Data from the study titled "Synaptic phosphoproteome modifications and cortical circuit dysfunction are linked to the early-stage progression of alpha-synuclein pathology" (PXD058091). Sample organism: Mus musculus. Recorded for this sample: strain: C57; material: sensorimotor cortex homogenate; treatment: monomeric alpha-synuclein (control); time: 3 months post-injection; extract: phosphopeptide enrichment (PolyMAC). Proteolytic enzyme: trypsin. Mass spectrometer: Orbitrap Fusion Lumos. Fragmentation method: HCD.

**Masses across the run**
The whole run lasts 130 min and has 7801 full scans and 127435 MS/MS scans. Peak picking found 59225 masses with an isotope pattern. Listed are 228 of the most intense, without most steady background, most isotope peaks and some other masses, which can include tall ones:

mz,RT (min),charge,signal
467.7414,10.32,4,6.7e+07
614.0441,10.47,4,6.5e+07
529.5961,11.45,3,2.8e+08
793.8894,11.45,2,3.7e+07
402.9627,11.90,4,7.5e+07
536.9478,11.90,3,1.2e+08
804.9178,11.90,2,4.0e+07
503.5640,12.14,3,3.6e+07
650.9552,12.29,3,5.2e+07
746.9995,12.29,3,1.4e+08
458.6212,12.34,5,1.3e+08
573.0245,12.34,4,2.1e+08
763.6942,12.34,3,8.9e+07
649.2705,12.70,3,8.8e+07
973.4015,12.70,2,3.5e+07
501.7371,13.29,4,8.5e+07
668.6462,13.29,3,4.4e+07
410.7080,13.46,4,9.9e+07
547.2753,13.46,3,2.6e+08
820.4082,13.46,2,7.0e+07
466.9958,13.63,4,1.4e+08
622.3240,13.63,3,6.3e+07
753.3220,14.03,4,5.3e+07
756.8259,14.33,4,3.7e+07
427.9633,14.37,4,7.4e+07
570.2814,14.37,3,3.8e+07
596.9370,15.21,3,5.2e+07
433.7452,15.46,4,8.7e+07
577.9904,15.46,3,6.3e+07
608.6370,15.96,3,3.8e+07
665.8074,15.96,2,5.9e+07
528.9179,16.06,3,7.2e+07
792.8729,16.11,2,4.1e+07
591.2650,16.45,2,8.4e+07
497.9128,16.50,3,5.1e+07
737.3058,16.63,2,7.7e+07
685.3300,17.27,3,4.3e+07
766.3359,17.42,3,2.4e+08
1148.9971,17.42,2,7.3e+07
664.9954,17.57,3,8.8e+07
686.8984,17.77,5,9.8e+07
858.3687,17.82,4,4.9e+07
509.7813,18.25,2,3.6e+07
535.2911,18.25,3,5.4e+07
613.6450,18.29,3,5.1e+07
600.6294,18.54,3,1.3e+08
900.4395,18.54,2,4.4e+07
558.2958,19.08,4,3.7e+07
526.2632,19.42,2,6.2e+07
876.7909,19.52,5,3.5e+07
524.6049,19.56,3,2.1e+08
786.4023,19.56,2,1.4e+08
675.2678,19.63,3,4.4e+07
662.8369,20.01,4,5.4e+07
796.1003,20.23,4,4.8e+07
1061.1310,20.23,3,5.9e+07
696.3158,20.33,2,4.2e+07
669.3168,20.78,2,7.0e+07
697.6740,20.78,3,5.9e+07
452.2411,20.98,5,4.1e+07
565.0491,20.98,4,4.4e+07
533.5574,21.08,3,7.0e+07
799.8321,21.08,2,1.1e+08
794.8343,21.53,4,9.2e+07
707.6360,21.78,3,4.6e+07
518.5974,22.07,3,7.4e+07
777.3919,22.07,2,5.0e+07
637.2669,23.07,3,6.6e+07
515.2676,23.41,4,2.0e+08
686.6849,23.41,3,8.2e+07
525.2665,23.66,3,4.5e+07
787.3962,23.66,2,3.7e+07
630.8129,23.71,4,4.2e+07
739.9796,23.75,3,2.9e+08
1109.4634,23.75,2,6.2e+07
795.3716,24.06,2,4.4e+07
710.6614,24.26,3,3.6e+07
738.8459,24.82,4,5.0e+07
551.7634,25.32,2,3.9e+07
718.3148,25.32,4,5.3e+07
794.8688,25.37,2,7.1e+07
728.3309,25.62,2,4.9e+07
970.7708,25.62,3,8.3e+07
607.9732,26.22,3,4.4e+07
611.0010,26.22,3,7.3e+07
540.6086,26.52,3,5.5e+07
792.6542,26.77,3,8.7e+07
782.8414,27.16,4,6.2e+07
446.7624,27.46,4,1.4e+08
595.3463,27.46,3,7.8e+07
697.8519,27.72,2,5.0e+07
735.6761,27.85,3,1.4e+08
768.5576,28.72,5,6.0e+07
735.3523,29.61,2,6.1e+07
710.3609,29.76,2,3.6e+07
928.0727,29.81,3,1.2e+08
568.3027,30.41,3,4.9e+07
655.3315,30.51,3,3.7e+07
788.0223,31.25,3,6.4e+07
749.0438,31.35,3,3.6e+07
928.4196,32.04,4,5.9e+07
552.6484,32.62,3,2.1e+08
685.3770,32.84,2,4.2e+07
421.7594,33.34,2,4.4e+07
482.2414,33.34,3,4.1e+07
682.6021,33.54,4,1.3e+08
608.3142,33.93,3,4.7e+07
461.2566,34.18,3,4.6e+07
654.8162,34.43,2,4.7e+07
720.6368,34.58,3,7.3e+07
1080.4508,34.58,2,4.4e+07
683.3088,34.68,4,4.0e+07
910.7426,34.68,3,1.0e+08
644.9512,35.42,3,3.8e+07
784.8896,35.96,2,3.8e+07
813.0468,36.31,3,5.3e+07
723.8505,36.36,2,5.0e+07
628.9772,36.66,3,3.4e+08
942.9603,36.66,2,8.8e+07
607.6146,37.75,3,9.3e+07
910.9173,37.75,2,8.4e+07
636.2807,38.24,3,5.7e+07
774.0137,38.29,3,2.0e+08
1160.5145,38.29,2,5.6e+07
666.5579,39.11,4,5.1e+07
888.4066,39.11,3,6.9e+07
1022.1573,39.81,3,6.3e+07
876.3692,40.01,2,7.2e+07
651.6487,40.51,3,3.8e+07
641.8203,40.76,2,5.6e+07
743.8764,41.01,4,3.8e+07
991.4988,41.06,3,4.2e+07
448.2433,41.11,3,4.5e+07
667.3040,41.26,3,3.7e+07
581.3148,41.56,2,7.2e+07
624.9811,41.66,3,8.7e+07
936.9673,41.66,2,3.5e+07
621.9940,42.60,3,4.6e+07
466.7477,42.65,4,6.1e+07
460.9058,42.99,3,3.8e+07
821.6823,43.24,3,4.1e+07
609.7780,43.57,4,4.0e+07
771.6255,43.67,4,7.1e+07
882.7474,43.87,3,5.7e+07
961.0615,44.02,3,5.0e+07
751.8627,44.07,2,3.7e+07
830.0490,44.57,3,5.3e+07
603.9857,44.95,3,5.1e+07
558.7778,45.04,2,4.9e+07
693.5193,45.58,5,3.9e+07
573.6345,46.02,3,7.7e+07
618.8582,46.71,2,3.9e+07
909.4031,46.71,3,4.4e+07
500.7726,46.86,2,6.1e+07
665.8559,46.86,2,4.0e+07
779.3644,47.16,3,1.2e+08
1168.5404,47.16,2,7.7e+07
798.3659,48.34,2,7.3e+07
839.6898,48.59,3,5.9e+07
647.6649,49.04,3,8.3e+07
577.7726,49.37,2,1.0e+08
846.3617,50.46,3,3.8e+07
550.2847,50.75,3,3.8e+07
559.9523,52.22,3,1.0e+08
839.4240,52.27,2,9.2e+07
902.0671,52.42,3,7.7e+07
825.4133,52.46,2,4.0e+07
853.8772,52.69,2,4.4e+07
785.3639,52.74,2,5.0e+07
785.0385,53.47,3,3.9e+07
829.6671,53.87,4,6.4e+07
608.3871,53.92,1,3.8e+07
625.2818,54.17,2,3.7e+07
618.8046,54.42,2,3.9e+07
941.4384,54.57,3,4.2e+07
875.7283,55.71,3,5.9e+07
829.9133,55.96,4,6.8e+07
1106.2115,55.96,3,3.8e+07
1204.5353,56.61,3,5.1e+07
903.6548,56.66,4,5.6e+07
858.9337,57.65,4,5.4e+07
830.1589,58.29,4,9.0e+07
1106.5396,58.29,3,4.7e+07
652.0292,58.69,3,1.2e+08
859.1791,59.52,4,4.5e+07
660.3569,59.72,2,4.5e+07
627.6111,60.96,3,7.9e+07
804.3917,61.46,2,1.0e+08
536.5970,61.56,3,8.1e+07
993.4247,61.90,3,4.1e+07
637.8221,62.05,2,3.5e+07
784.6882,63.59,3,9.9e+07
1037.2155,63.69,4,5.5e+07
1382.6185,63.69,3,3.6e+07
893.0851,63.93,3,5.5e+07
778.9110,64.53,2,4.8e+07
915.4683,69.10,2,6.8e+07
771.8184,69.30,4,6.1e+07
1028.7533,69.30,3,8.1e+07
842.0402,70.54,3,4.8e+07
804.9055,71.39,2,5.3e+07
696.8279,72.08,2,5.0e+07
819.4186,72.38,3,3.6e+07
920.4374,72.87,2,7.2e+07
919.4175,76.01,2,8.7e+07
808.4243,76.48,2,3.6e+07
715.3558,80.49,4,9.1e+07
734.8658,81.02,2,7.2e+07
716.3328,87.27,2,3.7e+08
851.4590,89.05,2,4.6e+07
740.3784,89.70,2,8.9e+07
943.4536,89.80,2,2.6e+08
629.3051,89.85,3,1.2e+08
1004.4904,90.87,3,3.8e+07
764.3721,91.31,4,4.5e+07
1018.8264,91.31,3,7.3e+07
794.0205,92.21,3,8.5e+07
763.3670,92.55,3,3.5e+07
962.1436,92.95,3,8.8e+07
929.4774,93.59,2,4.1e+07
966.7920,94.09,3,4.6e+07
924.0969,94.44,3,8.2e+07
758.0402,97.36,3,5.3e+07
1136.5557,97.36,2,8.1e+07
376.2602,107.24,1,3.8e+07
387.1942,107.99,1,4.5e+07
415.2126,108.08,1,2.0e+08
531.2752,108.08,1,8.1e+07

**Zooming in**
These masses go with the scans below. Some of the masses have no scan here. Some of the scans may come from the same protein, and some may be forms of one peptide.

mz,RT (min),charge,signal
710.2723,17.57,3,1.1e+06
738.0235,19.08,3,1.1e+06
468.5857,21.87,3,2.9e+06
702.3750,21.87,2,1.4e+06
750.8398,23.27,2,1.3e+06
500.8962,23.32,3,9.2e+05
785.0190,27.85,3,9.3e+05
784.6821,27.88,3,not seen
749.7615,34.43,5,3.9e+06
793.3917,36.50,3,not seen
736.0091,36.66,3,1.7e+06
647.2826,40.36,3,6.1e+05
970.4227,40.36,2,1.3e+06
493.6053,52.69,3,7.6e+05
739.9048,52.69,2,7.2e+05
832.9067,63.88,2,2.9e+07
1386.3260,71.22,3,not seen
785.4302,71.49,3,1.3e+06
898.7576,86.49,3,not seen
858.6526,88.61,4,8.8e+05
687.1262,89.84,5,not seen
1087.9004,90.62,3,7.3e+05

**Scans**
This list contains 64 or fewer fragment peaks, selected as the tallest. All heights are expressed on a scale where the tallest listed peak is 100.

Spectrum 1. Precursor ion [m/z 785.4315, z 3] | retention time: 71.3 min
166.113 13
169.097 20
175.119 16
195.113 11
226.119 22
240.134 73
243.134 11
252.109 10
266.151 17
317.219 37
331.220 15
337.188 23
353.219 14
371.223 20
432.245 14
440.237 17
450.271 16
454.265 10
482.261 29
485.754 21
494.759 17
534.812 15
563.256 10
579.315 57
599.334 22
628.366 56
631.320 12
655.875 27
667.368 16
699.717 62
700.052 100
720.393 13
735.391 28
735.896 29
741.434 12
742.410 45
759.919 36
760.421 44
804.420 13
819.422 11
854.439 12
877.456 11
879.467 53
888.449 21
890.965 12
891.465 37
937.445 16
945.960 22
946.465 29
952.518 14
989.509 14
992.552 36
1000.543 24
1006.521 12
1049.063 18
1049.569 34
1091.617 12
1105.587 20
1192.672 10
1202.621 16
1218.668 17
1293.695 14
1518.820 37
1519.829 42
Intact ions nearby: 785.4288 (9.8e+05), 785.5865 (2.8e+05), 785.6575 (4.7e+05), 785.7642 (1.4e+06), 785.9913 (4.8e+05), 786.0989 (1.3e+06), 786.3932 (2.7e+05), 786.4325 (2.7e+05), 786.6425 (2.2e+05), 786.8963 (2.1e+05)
Sequence: GSLPPAALEPQTTVIHNPVDGIK (prob. 0.99)
Protein: Calcium/calmodulin-dependent protein kinase type II subunit beta (Camk2b, P28652)
Identified fragments: 240.134 = b3-H2O; 266.151 = internal PPA; 317.219 = y3; 337.188 = b4-H2O; 353.219 = internal PAAL; 432.245 = y4; 440.237 = y8++; 450.271 = internal PPAAL; 482.261 = internal PAALE; 579.315 = internal PPAALE; 628.366 = y6; 699.717 = y20+++; 700.052 = y20+++ iso1; 742.410 = y7; 759.919 = y14++; 760.421 = y14++ iso1; 879.467 = y8; 992.552 = y9; 1000.543 = y19++; 1049.063 = y20++; 1049.569 = y20++ iso1; 1091.617 = y10; 1192.672 = y11; 1518.820 = y14; 1519.829 = y14 iso1

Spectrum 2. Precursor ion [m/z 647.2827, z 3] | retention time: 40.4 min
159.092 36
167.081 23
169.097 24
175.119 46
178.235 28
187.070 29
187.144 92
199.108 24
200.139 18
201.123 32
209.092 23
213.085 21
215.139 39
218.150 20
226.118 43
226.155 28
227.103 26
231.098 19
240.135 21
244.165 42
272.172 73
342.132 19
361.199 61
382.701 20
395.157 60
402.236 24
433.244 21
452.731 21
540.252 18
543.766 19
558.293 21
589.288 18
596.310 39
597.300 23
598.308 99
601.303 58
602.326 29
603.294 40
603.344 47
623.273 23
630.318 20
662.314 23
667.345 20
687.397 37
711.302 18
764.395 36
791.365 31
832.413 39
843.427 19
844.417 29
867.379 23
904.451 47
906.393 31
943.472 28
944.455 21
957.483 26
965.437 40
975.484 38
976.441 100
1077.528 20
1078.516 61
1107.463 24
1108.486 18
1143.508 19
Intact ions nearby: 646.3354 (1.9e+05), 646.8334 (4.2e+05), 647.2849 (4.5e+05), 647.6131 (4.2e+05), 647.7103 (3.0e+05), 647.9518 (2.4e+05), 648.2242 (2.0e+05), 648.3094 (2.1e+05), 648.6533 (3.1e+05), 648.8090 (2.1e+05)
Sequence: EPADLDPEAAS(ph)PAYSQAK (prob. 0.99)
Protein: Isoform 6 of Unconventional myosin-XVIIIa (Myo18a, Q9JMH9-6)
Identified fragments: 199.108 = a2; 200.139 = y2-H2O; 201.123 = y2-NH3; 209.092 = b2-H2O; 218.150 = y2; 227.103 = b2; 342.132 = internal DPE; 382.701 = y7++; 395.157 = b4-H2O; 433.244 = y4; 452.731 = y9-H3PO4++; 596.310 = y5; 601.303 = y12-H3PO4++; 623.273 = b6-H2O; 667.345 = y6; 764.395 = y7; 867.379 = b8; 904.451 = y9-H3PO4; 975.484 = y10-H3PO4

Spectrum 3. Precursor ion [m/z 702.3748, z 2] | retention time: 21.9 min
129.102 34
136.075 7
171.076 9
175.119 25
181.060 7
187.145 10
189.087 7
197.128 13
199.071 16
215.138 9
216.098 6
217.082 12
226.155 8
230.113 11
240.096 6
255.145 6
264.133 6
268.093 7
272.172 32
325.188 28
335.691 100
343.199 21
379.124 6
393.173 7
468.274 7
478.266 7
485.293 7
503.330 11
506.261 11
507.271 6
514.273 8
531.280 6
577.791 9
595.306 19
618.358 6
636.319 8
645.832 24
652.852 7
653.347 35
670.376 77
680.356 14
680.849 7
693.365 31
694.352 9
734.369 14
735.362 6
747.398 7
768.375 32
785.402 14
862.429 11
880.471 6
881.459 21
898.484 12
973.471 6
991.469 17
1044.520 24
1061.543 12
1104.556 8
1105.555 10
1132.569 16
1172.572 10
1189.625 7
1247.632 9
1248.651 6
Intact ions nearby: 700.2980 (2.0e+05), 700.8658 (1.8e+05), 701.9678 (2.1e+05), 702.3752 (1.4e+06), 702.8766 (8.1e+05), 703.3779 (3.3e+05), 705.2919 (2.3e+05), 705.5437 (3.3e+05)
Sequence: LTQYIDGQGRPR (prob. 0.99)
Protein: Calcium/calmodulin-dependent protein kinase type II subunit beta (Camk2b, P28652) (or a close relative)
Identified fragments: 136.075 = imm. Y; 175.119 = y1; 187.145 = a2; 197.128 = b2-H2O; 215.138 = b2; 230.113 = internal TQ; 255.145 = y2-NH3; 272.172 = y2; 325.188 = b3-H2O; 335.691 = y6++; 343.199 = b3; 468.274 = y4-NH3; 478.266 = a4; 485.293 = y4; 506.261 = b4; 531.280 = y9++; 595.306 = y10++; 645.832 = y11++; 653.347 = y6-NH3; 670.376 = y6; 693.365 = precursor-H2O++; 734.369 = b6; 768.375 = y7-NH3; 785.402 = y7; 880.471 = y8-H2O; 881.459 = y8-NH3; 898.484 = y8; 1044.520 = y9-NH3; 1061.543 = y9; 1132.569 = b10; 1172.572 = y10-NH3; 1189.625 = y10

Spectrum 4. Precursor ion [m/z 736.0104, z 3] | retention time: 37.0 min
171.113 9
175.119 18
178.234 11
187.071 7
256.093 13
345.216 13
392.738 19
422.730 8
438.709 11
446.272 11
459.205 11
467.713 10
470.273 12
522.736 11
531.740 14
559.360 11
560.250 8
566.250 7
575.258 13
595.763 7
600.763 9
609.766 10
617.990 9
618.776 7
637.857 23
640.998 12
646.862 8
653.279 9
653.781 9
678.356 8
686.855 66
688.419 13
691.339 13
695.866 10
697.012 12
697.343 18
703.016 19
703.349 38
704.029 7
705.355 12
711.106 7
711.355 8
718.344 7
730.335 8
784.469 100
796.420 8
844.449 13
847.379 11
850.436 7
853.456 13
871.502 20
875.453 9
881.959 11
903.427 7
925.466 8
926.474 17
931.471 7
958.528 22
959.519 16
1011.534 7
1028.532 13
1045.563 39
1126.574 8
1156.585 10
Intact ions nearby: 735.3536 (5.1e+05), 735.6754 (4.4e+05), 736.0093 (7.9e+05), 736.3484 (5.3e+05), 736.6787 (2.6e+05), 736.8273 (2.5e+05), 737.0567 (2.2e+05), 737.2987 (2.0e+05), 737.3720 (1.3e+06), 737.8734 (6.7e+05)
Sequence: SGGGSGGGAARPVS(ph)PSPSVLSEGR (prob. 0.90)
Protein: Calcium-dependent secretion activator 2 (Cadps2, Q8BYR5)
Identified fragments: 175.119 = y1; 422.730 = y8++; 703.349 = precursor-H3PO4+++; 730.335 = precursor-NH3+++; 796.420 = y16-H3PO4++; 844.449 = y8; 853.456 = y18-H3PO4++; 881.959 = y19-H3PO4++; 925.466 = y20-H3PO4++; 931.471 = y9; 1028.532 = y10
Probably mixed in: DAS(ph)PGRGSHSQSSSPGALTLGR (3+), giving 187.071 = b2; 446.272 = y4; 784.469 = y8; 871.502 = y9; 958.528 = y10; 1045.563 = y11

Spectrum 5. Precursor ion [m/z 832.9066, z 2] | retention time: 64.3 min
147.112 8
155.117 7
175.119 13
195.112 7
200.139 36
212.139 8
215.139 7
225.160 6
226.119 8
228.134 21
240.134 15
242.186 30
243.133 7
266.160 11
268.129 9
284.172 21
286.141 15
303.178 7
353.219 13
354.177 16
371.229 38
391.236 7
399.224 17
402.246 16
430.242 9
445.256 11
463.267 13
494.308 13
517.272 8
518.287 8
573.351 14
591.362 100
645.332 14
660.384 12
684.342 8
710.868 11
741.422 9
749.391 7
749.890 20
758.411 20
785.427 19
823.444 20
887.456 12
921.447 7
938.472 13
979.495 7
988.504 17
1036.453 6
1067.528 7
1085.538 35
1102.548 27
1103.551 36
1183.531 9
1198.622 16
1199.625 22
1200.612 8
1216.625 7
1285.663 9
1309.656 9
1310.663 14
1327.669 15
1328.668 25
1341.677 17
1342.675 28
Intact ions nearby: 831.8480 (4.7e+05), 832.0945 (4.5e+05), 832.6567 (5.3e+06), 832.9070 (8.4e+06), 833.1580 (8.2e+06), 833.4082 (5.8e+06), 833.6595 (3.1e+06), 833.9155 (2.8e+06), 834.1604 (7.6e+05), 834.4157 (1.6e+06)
Sequence: none found

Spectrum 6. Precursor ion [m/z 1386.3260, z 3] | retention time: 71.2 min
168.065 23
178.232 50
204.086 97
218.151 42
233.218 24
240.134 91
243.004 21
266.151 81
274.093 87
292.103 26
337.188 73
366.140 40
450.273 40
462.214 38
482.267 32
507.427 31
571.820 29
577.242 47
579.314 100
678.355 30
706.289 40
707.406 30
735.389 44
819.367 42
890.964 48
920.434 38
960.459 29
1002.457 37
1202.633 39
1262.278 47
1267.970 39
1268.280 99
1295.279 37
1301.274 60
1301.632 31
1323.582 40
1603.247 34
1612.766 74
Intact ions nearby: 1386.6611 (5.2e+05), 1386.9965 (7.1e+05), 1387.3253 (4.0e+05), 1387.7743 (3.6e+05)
Sequence: GSLPPAALEPQTTVIHNPVDGIKES(ph)SDSTNTTIEDEDAK (prob. 0.20) or GSLPPAALEPQTTVIHNPVDGIKESS(ph)DSTNTTIEDEDAK (prob. 0.15) or GSLPPAALEPQTT(ph)VIHNPVDGIKESSDSTNTTIEDEDAK (prob. 0.10) or GSLPPAALEPQT(ph)TVIHNPVDGIKESSDSTNTTIEDEDAK (prob. 0.10)
Protein: Calcium/calmodulin-dependent protein kinase type II subunit beta (Camk2b, P28652), if the peptide is right
Identified fragments for the first candidate: 218.151 = y2; 240.134 = b3-H2O; 337.188 = b4-H2O; 462.214 = y4; 577.242 = y5; 579.314 = internal PPAALE; 706.289 = y6; 707.406 = b8; 819.367 = y7; 920.434 = y8; 1323.582 = y12

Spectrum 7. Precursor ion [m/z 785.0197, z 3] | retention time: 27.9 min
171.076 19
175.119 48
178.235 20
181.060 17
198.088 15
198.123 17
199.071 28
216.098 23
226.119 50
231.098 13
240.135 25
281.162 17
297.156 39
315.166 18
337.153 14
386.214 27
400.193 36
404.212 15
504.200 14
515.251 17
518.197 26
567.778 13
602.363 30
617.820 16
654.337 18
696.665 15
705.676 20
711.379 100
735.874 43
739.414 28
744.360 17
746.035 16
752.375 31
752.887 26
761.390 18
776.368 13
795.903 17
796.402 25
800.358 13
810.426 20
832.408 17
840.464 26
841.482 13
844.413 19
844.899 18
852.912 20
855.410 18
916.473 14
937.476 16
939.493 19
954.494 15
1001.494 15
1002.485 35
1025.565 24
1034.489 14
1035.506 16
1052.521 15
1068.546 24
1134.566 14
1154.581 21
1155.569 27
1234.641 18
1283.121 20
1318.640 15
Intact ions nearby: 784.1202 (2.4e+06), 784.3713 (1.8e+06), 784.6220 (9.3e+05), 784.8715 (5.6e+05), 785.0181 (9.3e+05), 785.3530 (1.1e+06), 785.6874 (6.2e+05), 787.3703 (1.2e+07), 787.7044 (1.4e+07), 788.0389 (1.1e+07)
Sequence: SRSS(ph)PSTDHYSQEVPVEPNR selected as M+1 (prob. 0.40) or S(ph)RSSPSTDHYSQEVPVEPNR selected as M+1 (prob. 0.30) or SRS(ph)SPSTDHYSQEVPVEPNR selected as M+1 (prob. 0.05)
Protein: Protein Shroom2 (Shroom2, A2ALU4), if the peptide is right
Identified fragments for the first candidate: 175.119 = y1; 386.214 = y3; 400.193 = b4-H3PO4; 515.251 = y4; 518.197 = b9++; 711.379 = y6; 776.368 = y13-H2O++; 800.358 = b8-H3PO4; 939.493 = y8; 1154.581 = y10

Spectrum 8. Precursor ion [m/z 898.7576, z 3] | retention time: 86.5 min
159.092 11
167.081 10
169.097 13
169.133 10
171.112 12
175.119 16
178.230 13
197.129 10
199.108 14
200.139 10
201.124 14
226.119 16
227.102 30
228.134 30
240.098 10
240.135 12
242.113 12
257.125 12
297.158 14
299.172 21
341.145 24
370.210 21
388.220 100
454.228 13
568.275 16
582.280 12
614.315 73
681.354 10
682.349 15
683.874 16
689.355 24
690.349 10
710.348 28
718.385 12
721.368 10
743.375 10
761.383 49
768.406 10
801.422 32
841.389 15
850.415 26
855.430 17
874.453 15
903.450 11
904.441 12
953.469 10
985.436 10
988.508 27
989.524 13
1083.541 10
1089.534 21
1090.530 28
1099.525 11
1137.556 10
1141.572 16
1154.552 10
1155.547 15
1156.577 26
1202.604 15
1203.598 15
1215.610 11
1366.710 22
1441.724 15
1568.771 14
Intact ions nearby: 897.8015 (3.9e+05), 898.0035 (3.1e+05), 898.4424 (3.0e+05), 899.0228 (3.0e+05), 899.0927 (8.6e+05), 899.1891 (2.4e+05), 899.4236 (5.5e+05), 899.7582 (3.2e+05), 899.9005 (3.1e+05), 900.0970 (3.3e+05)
Sequence: AVGSMPTAGSAGS(ph)VPENLNLFPEPGSK (prob. 0.25) or AVGS(ph)MPTAGSAGSVPENLNLFPEPGSK (prob. 0.20) or AVGSMPT(ph)AGSAGSVPENLNLFPEPGSK (prob. 0.20) or AVGSMPTAGS(ph)AGSVPENLNLFPEPGSK (prob. 0.20)
Protein: Stromal membrane-associated protein 2 (Smap2, Q7TN29)
Identified fragments for the first candidate: 171.112 = b2; 200.139 = a3; 228.134 = b3; 242.113 = internal PGS; 297.158 = b4-H2O; 341.145 = internal PEN; 370.210 = y4-H2O; 388.220 = y4; 454.228 = internal PENL; 568.275 = internal PENLN; 614.315 = y6; 681.354 = internal PENLNL; 721.368 = y13++; 743.375 = y7-H2O; 761.383 = y7; 841.389 = b10-H2O; 874.453 = y8; 988.508 = y9; 1141.572 = y23-H3PO4++; 1155.547 = b14-H3PO4; 1441.724 = y13

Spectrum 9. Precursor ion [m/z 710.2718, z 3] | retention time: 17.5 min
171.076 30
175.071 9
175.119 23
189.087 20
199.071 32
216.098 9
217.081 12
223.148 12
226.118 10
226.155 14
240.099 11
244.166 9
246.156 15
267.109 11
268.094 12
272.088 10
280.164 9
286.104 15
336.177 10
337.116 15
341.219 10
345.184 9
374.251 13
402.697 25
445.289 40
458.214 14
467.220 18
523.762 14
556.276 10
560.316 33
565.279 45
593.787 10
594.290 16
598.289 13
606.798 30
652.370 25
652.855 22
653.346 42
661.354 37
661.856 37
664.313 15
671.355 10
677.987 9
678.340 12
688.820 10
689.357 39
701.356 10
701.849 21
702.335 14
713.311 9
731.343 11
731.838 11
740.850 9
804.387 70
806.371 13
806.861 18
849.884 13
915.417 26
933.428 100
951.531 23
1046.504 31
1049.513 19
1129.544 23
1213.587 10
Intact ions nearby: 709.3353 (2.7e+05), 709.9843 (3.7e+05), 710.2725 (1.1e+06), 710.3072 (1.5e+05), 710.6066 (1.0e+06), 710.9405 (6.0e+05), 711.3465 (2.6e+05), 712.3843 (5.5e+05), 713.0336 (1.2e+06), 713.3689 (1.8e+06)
Sequence: ESSDST(ph)NTT(ph)IEDEDAKAR (prob. 0.35) or ESSDS(ph)TNTT(ph)IEDEDAKAR (prob. 0.30) or ESS(ph)DSTNTT(ph)IEDEDAKAR (prob. 0.05) or ESSDS(ph)T(ph)NTTIEDEDAKAR (prob. 0.05)
Protein: Calcium/calmodulin-dependent protein kinase type II subunit beta (Camk2b, P28652), if the peptide is right
Identified fragments for the first candidate: 175.071 = internal SS; 175.119 = y1; 189.087 = a2; 199.071 = b2-H2O; 216.098 = internal NT; 217.081 = b2; 223.148 = y4++; 246.156 = y2; 286.104 = b3-H2O; 336.177 = y6-H2O++; 345.184 = y6++; 374.251 = y3; 402.697 = y7++; 445.289 = y4; 458.214 = y8-H2O++; 467.220 = y8++; 523.762 = y9++; 560.316 = y5; 565.279 = y10-H3PO4++; 671.355 = y6-H2O; 689.357 = y6; 804.387 = y7; 915.417 = y8-H2O; 933.428 = y8; 1046.504 = y9; 1129.544 = y10-H3PO4

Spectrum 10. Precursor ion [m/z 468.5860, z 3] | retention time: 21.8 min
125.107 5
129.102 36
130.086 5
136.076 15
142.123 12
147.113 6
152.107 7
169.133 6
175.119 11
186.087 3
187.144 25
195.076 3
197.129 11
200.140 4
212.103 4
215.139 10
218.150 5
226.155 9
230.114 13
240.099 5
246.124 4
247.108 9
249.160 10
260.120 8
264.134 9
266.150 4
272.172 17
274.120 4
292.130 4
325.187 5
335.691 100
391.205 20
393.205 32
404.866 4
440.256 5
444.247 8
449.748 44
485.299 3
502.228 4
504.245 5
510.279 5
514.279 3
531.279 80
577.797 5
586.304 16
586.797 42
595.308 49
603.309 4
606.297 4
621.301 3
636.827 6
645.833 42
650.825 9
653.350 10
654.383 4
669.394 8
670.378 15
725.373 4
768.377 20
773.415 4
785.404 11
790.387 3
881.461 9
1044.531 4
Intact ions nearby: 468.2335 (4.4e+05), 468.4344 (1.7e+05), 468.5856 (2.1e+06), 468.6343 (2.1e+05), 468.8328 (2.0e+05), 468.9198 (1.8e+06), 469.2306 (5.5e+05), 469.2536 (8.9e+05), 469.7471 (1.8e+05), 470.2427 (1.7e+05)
The same neutral mass as scan 3, at another charge and at about the same time. The peaks in common include that scan's y2, y4, y6, y6++, y7, y9++, y10++ and y11++.
Sequence: LTQYIDGQGRPR (prob. 0.99)
Protein: Calcium/calmodulin-dependent protein kinase type II subunit beta (Camk2b, P28652) (or a close relative)
Identified fragments: 136.076 = imm. Y; 175.119 = y1; 186.087 = internal GQ; 187.144 = a2; 197.129 = b2-H2O; 212.103 = internal TQ-H2O; 215.139 = b2; 230.114 = internal TQ; 264.134 = internal QY-CO; 272.172 = y2; 292.130 = internal QY; 325.187 = b3-H2O; 335.691 = y6++; 393.205 = y7++; 449.748 = y8++; 485.299 = y4; 531.279 = y9++; 586.304 = y10-H2O++; 586.797 = y10-NH3++; 595.308 = y10++; 636.827 = y11-H2O++; 645.833 = y11++; 653.350 = y6-NH3; 670.378 = y6; 768.377 = y7-NH3; 785.404 = y7; 881.461 = y8-NH3; 1044.531 = y9-NH3

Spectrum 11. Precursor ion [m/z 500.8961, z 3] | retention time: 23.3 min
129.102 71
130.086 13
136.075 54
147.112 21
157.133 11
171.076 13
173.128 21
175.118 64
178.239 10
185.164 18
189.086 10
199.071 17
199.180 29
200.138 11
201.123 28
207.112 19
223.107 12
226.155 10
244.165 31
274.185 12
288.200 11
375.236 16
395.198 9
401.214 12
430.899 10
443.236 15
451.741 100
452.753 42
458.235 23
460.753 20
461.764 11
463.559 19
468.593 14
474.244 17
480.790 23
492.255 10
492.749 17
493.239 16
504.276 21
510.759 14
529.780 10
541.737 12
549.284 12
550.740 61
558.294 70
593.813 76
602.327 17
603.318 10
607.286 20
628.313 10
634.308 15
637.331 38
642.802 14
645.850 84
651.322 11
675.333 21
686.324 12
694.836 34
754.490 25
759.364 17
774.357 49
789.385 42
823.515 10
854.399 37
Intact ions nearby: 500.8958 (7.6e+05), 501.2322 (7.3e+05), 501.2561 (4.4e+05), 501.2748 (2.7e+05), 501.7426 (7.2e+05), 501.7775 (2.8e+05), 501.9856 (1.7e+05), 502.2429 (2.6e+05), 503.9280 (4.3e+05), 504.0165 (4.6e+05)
Sequence: ESALSRAS(ph)DESLR (prob. 0.98)
Protein: Sodium-dependent phosphate transporter 2 (Slc20a2, Q80UP8)
Identified fragments: 175.118 = y1; 189.086 = a2; 199.071 = b2-H2O; 288.200 = y2; 375.236 = y3; 458.235 = y8-H3PO4++; 504.276 = y4; 541.737 = y9-H2O++; 550.740 = y9++; 558.294 = y10-H3PO4++; 593.813 = y11-H3PO4++; 607.286 = y10++; 637.331 = y12-H3PO4++; 642.802 = y11++; 686.324 = y12++; 759.364 = y7-H3PO4

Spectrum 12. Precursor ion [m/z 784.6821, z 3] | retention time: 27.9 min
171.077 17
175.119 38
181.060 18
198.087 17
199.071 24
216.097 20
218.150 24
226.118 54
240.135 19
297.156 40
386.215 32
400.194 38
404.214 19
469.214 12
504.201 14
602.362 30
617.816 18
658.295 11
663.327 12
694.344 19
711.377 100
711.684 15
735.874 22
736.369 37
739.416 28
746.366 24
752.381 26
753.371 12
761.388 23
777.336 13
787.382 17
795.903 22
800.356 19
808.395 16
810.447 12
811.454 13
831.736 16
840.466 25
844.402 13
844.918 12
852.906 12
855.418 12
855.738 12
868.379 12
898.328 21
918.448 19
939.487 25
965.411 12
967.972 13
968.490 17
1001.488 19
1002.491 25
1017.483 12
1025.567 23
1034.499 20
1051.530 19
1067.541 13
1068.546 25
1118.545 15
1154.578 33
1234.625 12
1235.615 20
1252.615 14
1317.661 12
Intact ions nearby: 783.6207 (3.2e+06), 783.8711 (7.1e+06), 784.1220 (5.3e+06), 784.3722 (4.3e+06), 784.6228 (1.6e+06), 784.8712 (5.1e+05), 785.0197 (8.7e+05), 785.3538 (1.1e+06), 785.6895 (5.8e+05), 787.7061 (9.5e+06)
Sequence: SRSS(ph)PSTDHYSQEVPVEPNR (prob. 0.55) or S(ph)RSSPSTDHYSQEVPVEPNR (prob. 0.25) or SRS(ph)SPSTDHYSQEVPVEPNR (prob. 0.10)
Protein: Protein Shroom2 (Shroom2, A2ALU4)
Identified fragments for the first candidate: 175.119 = y1; 386.215 = y3; 400.194 = b4-H3PO4; 694.344 = y6-NH3; 711.377 = y6; 800.356 = b8-H3PO4; 810.447 = y7; 898.328 = b8; 939.487 = y8; 1067.541 = y9; 1154.578 = y10

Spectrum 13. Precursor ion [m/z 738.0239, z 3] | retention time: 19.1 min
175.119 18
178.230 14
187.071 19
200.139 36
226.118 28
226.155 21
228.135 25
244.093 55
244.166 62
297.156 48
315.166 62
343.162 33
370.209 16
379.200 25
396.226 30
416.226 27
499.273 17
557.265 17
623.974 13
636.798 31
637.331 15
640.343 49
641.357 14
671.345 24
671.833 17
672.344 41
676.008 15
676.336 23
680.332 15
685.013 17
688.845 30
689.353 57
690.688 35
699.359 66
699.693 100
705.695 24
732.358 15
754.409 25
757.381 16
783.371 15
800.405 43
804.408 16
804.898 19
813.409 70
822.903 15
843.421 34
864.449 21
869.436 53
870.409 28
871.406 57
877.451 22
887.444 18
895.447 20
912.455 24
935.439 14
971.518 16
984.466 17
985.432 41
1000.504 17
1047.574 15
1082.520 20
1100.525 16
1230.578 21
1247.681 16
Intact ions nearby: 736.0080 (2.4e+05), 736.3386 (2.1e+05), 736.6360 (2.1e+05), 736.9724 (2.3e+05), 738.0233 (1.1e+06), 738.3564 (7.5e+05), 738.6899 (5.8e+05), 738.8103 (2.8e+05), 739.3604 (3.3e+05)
Sequence: ADGVKPQTNSTKN(deam)SS(ph)AITSPK (prob. 0.20) or ADGVKPQTN(deam)STKNSS(ph)AITSPK (prob. 0.15)
Protein: Calcium/calmodulin-dependent protein kinase type II subunit beta (Camk2b, P28652), if the peptide is right
Identified fragments for the first candidate: 187.071 = b2; 226.155 = y2-H2O; 244.093 = b3; 244.166 = y2; 315.166 = a4; 343.162 = b4; 557.265 = y10++; 671.833 = b13++; 783.371 = y7; 871.406 = y16++; 887.444 = y9-H3PO4; 985.432 = y9; 1082.520 = b11-NH3

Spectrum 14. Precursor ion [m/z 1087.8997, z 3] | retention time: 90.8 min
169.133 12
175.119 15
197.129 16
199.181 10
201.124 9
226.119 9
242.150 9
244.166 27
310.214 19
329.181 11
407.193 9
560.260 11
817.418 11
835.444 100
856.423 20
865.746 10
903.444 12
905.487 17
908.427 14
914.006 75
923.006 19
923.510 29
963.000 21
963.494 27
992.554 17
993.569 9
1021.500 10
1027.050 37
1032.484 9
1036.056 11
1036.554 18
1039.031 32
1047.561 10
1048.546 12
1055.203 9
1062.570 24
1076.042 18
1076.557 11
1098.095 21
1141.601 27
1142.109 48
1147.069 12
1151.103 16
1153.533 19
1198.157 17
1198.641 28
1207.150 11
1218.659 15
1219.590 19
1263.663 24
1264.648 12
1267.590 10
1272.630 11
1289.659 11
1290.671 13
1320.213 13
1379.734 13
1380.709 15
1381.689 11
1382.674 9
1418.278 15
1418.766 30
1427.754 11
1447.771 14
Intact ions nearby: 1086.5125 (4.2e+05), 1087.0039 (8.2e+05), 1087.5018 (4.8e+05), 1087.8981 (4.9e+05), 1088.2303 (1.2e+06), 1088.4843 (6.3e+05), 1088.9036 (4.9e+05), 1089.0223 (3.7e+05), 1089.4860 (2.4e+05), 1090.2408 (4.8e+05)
Sequence: GALSPVLMLSAAPEPPPRPPPALS(ph)PPGPGSAPR (prob. 0.90)
Protein: Tetratricopeptide repeat protein 9B (Ttc9b, Q9D6E4)
Identified fragments: 175.119 = y1; 242.150 = b3; 310.214 = internal PVL; 329.181 = b4; 817.418 = y16++; 835.444 = y9; 914.006 = y19-H3PO4++; 963.000 = y19++; 963.494 = y19++ iso1; 1027.050 = y21-H3PO4++; 1062.570 = y22-H3PO4++; 1076.042 = y21++; 1098.095 = y23-H3PO4++; 1141.601 = y24-H3PO4++; 1142.109 = y24-H3PO4++ iso1; 1147.069 = y23++; 1198.157 = y25-H3PO4++; 1263.663 = y26-H3PO4++; 1320.213 = y27-H3PO4++; 1379.734 = y15-H3PO4; 1418.278 = y29-H3PO4++

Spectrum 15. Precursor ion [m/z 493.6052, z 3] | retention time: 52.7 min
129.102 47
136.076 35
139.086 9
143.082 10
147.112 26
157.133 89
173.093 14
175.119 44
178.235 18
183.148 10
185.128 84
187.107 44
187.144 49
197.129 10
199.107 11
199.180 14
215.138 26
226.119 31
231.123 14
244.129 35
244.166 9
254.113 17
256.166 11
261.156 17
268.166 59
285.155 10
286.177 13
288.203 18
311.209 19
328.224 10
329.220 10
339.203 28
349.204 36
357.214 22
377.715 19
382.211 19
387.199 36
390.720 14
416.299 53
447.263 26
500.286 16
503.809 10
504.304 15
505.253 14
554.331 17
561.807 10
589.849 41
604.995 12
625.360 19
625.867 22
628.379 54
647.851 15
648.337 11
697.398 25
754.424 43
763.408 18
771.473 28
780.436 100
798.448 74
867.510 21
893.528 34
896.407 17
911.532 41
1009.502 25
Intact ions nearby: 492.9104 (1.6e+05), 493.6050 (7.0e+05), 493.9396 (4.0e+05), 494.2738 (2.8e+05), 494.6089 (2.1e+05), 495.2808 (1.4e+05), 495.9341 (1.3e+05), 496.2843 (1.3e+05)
Sequence: IAATILTS(ph)PDLRK (prob. 0.99)
Protein: Aspartate aminotransferase, mitochondrial (Got2, P05202)
Identified fragments: 129.102 = y1-H2O; 147.112 = y1; 157.133 = a2; 185.128 = b2; 226.119 = internal AAT-H2O; 244.129 = internal AAT; 256.166 = b3; 268.166 = internal ATI-H2O; 286.177 = internal ATI; 328.224 = internal TIL; 329.220 = a4; 339.203 = b4-H2O; 349.204 = y6-H3PO4++; 357.214 = b4; 416.299 = y3; 505.253 = y8++; 561.807 = y9++; 628.379 = y5; 647.851 = y11++; 697.398 = y6-H3PO4; 798.448 = y7-H3PO4; 896.407 = y7; 911.532 = y8-H3PO4; 1009.502 = y8

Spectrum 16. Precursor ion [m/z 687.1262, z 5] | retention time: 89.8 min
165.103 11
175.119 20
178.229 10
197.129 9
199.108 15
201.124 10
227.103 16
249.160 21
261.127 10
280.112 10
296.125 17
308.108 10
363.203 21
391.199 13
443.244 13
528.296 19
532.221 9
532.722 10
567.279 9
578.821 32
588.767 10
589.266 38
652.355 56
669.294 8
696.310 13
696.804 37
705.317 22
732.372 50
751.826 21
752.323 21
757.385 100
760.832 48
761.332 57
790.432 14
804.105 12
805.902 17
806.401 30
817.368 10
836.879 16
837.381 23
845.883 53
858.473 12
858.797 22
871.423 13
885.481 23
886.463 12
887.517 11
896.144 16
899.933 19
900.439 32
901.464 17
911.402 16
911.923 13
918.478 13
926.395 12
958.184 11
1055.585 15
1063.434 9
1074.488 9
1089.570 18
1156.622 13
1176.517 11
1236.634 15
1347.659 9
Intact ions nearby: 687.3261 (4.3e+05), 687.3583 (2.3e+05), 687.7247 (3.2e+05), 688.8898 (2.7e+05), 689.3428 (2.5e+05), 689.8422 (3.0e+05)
Sequence: EGSSHNWQHITDQIGMFC(cam)FTGLKPEQVER (prob. 0.99)
Protein: Aspartate aminotransferase, mitochondrial (Got2, P05202)
Identified fragments: 175.119 = y1; 199.108 = internal PE-CO; 227.103 = internal PE; 280.112 = internal FC(cam)-CO; 308.108 = internal FC(cam); 443.244 = y7++; 528.296 = y9++; 532.221 = b9++; 532.722 = b9++ iso1; 578.821 = y10++; 588.767 = b10++; 652.355 = y11++; 696.804 = b12++; 732.372 = y12++; 751.826 = b13-H2O++; 752.323 = b13-NH3++; 757.385 = y6; 760.832 = b13++; 761.332 = b13++ iso1; 805.902 = y13++; 806.401 = y13++ iso1; 817.368 = b14++; 836.879 = b15-H2O++; 837.381 = b15-H2O++ iso1; 845.883 = b15++; 871.423 = y14++; 885.481 = y7; 899.933 = y15++; 900.439 = y15++ iso1; 911.402 = b16++; 1055.585 = y9; 1063.434 = b9; 1156.622 = y10; 1176.517 = b10

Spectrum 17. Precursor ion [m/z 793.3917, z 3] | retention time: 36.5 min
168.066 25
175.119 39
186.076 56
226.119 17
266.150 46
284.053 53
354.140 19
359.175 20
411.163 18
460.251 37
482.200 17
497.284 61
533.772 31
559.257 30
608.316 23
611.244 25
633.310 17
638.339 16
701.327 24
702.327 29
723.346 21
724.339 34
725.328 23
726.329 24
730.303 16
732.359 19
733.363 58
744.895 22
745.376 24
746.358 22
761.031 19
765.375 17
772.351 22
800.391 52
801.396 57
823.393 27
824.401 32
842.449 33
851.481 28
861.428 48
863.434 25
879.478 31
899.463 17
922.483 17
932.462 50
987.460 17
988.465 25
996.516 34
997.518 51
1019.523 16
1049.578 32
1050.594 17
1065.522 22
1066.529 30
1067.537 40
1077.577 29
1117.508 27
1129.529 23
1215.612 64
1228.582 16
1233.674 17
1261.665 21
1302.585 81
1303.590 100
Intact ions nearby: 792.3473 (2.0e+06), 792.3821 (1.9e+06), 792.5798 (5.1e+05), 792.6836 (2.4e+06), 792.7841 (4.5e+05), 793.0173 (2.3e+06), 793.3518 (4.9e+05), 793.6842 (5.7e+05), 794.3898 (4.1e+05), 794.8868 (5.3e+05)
Sequence: AAQGARPGGLPTPSPGPTTS(ph)PGPAR (prob. 0.70) or AAQGARPGGLPTPSPGPTT(ph)SPGPAR (prob. 0.10) or AAQGARPGGLPTPSPGPT(ph)TSPGPAR (prob. 0.10)
Protein: Tetratricopeptide repeat protein 9B (Ttc9b, Q9D6E4)
Identified fragments for the first candidate: 175.119 = y1; 497.284 = y5; 559.257 = y11++; 851.481 = a10; 879.478 = b10; 922.483 = y10-H3PO4; 1019.523 = y11-H3PO4; 1049.578 = a12; 1077.577 = b12; 1117.508 = y11; 1233.674 = a14; 1261.665 = b14

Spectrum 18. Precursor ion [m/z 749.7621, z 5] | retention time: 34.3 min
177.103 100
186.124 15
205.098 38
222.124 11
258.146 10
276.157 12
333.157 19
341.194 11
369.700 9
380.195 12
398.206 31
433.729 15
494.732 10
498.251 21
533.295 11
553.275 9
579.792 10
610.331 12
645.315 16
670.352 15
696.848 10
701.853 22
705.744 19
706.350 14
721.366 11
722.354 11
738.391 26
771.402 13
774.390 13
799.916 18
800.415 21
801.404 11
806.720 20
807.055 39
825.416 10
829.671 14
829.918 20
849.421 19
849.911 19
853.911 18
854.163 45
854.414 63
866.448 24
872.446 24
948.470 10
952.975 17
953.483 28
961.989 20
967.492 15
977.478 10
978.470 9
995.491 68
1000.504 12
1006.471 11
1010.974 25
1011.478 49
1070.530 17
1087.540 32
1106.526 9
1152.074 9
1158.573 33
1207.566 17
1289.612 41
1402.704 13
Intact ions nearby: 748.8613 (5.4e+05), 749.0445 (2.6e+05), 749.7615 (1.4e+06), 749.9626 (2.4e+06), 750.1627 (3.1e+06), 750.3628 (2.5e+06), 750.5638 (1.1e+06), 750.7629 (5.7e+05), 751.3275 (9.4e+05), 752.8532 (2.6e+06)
Sequence: GFQPSRPTAQQEPDGKPASS(ph)PVIMASQTTHKEEK (prob. 0.70) or GFQPSRPTAQQEPDGKPAS(ph)SPVIMASQTTHKEEK (prob. 0.15)
Protein: Coatomer subunit beta' (Copb2, O55029)
Identified fragments for the first candidate: 177.103 = a2; 186.124 = internal GK; 205.098 = b2; 258.146 = y2-H2O; 276.157 = y2; 333.157 = b3; 341.194 = internal PSR; 398.206 = internal PTAQ; 533.295 = y4; 579.792 = y10++; 610.331 = internal PSRPTA; 645.315 = y11++; 670.352 = y5; 701.853 = y12++; 771.402 = y6; 799.916 = y14++; 800.415 = y14++ iso1; 806.720 = y22+++; 807.055 = y22+++ iso1; 853.911 = b16-H2O++; 854.414 = b8-NH3; 872.446 = y7; 961.989 = y18-H3PO4++; 1000.504 = y8; 1010.974 = y18++; 1011.478 = y18++ iso1; 1070.530 = b10; 1087.540 = y9; 1158.573 = y10; 1289.612 = y11; 1402.704 = y12

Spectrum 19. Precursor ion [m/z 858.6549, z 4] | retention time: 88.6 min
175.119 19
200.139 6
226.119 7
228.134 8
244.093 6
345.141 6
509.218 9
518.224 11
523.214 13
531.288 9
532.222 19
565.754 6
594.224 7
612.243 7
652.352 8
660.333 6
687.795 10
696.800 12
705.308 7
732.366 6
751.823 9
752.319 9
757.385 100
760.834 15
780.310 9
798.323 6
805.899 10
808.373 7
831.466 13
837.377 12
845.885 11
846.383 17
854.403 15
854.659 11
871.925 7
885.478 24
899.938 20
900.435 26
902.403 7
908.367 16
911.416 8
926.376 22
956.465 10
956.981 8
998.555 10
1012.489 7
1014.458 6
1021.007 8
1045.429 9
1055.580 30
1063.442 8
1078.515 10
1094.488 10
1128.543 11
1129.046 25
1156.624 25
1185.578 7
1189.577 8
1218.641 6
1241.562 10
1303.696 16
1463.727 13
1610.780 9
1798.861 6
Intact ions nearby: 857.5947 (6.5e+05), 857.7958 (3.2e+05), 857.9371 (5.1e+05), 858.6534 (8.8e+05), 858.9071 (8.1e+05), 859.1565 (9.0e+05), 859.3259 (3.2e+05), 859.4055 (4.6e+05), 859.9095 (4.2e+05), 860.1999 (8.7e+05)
The same neutral mass as scan 16, in a different charge state. Recurring here: scan 16's y6, y7, y9, y10, y11++, y12++, y13++ and y15++.
Sequence: EGSSHNWQHITDQIGMFC(cam)FTGLKPEQVER (prob. 0.99)
Protein: Aspartate aminotransferase, mitochondrial (Got2, P05202)
Identified fragments: 175.119 = y1; 200.139 = internal QV-CO; 228.134 = internal QV; 244.093 = internal DQ; 345.141 = internal TDQ; 523.214 = b9-H2O++; 531.288 = y4; 532.222 = b9++; 594.224 = b6-H2O; 612.243 = b6; 652.352 = y11++; 660.333 = y5; 687.795 = b12-H2O++; 696.800 = b12++; 732.366 = y12++; 751.823 = b13-H2O++; 752.319 = b13-NH3++; 757.385 = y6; 760.834 = b13++; 780.310 = b7-H2O; 798.323 = b7; 805.899 = y13++; 808.373 = b14-H2O++; 837.377 = b15-NH3++; 845.885 = b15++; 846.383 = b15++ iso1; 854.403 = precursor-NH3++++; 854.659 = precursor-NH3++++ iso1; 885.478 = y7; 899.938 = y15++; 900.435 = y15++ iso1; 902.403 = b16-H2O++; 908.367 = b8-H2O; 911.416 = b16++; 926.376 = b8; 956.465 = y16++; 998.555 = y8; 1045.429 = b9-H2O; 1055.580 = y9; 1063.442 = b9; 1128.543 = y19++; 1129.046 = y19++ iso1; 1156.624 = y10; 1303.696 = y11; 1463.727 = y12; 1610.780 = y13; 1798.861 = y15

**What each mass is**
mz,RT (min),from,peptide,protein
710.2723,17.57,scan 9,ESSDST(ph)NTT(ph)IEDEDAKAR (only a guess),"Camk2b, if the peptide is right"
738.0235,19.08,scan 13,ADGVKPQTNSTKN(deam)SS(ph)AITSPK (only a guess),"Camk2b, if the peptide is right"
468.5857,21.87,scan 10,LTQYIDGQGRPR,Camk2b (or a close relative)
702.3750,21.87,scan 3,LTQYIDGQGRPR,Camk2b (or a close relative)
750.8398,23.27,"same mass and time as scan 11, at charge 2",ESALSRAS(ph)DESLR,Slc20a2
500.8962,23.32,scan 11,ESALSRAS(ph)DESLR,Slc20a2
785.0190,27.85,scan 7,SRSS(ph)PSTDHYSQEVPVEPNR selected as M+1 (only a guess),"Shroom2, if the peptide is right"
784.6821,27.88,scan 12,SRSS(ph)PSTDHYSQEVPVEPNR (site uncertain),Shroom2
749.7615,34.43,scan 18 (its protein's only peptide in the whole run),GFQPSRPTAQQEPDGKPASS(ph)PVIMASQTTHKEEK (site uncertain),Copb2 (rests on one peptide)
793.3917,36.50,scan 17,AAQGARPGGLPTPSPGPTTS(ph)PGPAR (site uncertain),Ttc9b
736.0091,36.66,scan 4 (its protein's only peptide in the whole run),SGGGSGGGAARPVS(ph)PSPSVLSEGR,Cadps2 (rests on one peptide)
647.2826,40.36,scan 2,EPADLDPEAAS(ph)PAYSQAK,Myo18a
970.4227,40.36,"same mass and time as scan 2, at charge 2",EPADLDPEAAS(ph)PAYSQAK,Myo18a
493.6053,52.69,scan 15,IAATILTS(ph)PDLRK,Got2
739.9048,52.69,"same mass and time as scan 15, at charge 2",IAATILTS(ph)PDLRK,Got2
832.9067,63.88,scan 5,not assigned,-
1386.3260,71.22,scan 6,GSLPPAALEPQTTVIHNPVDGIKES(ph)SDSTNTTIEDEDAK (only a guess),"Camk2b, if the peptide is right"
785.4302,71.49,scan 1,GSLPPAALEPQTTVIHNPVDGIK,Camk2b
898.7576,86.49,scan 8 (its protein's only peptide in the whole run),AVGSMPTAGSAGS(ph)VPENLNLFPEPGSK (site uncertain),Smap2 (rests on one peptide)
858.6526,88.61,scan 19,EGSSHNWQHITDQIGMFC(cam)FTGLKPEQVER,Got2
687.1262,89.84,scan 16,EGSSHNWQHITDQIGMFC(cam)FTGLKPEQVER,Got2
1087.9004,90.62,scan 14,GALSPVLMLSAAPEPPPRPPPALS(ph)PPGPGSAPR,Ttc9b

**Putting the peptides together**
- Scans 1, 3 and 10: 2 peptides of Calcium/calmodulin-dependent protein kinase type II subunit beta (Camk2b, P28652). These scans cover residues 370-392 and 498-509 of its 542 residues. 1 of the peptides could also come from a close relative. Scans 6, 9 and 13 may belong here too.
- Scans 14 and 17: 2 peptides of Tetratricopeptide repeat protein 9B (Ttc9b, Q9D6E4). These scans cover residues 4-36 and 95-119 of its 239 residues.
- Scans 15, 16 and 19: 2 peptides of Aspartate aminotransferase, mitochondrial (Got2, P05202). These scans cover residues 326-338 and 365-393 of its 430 residues.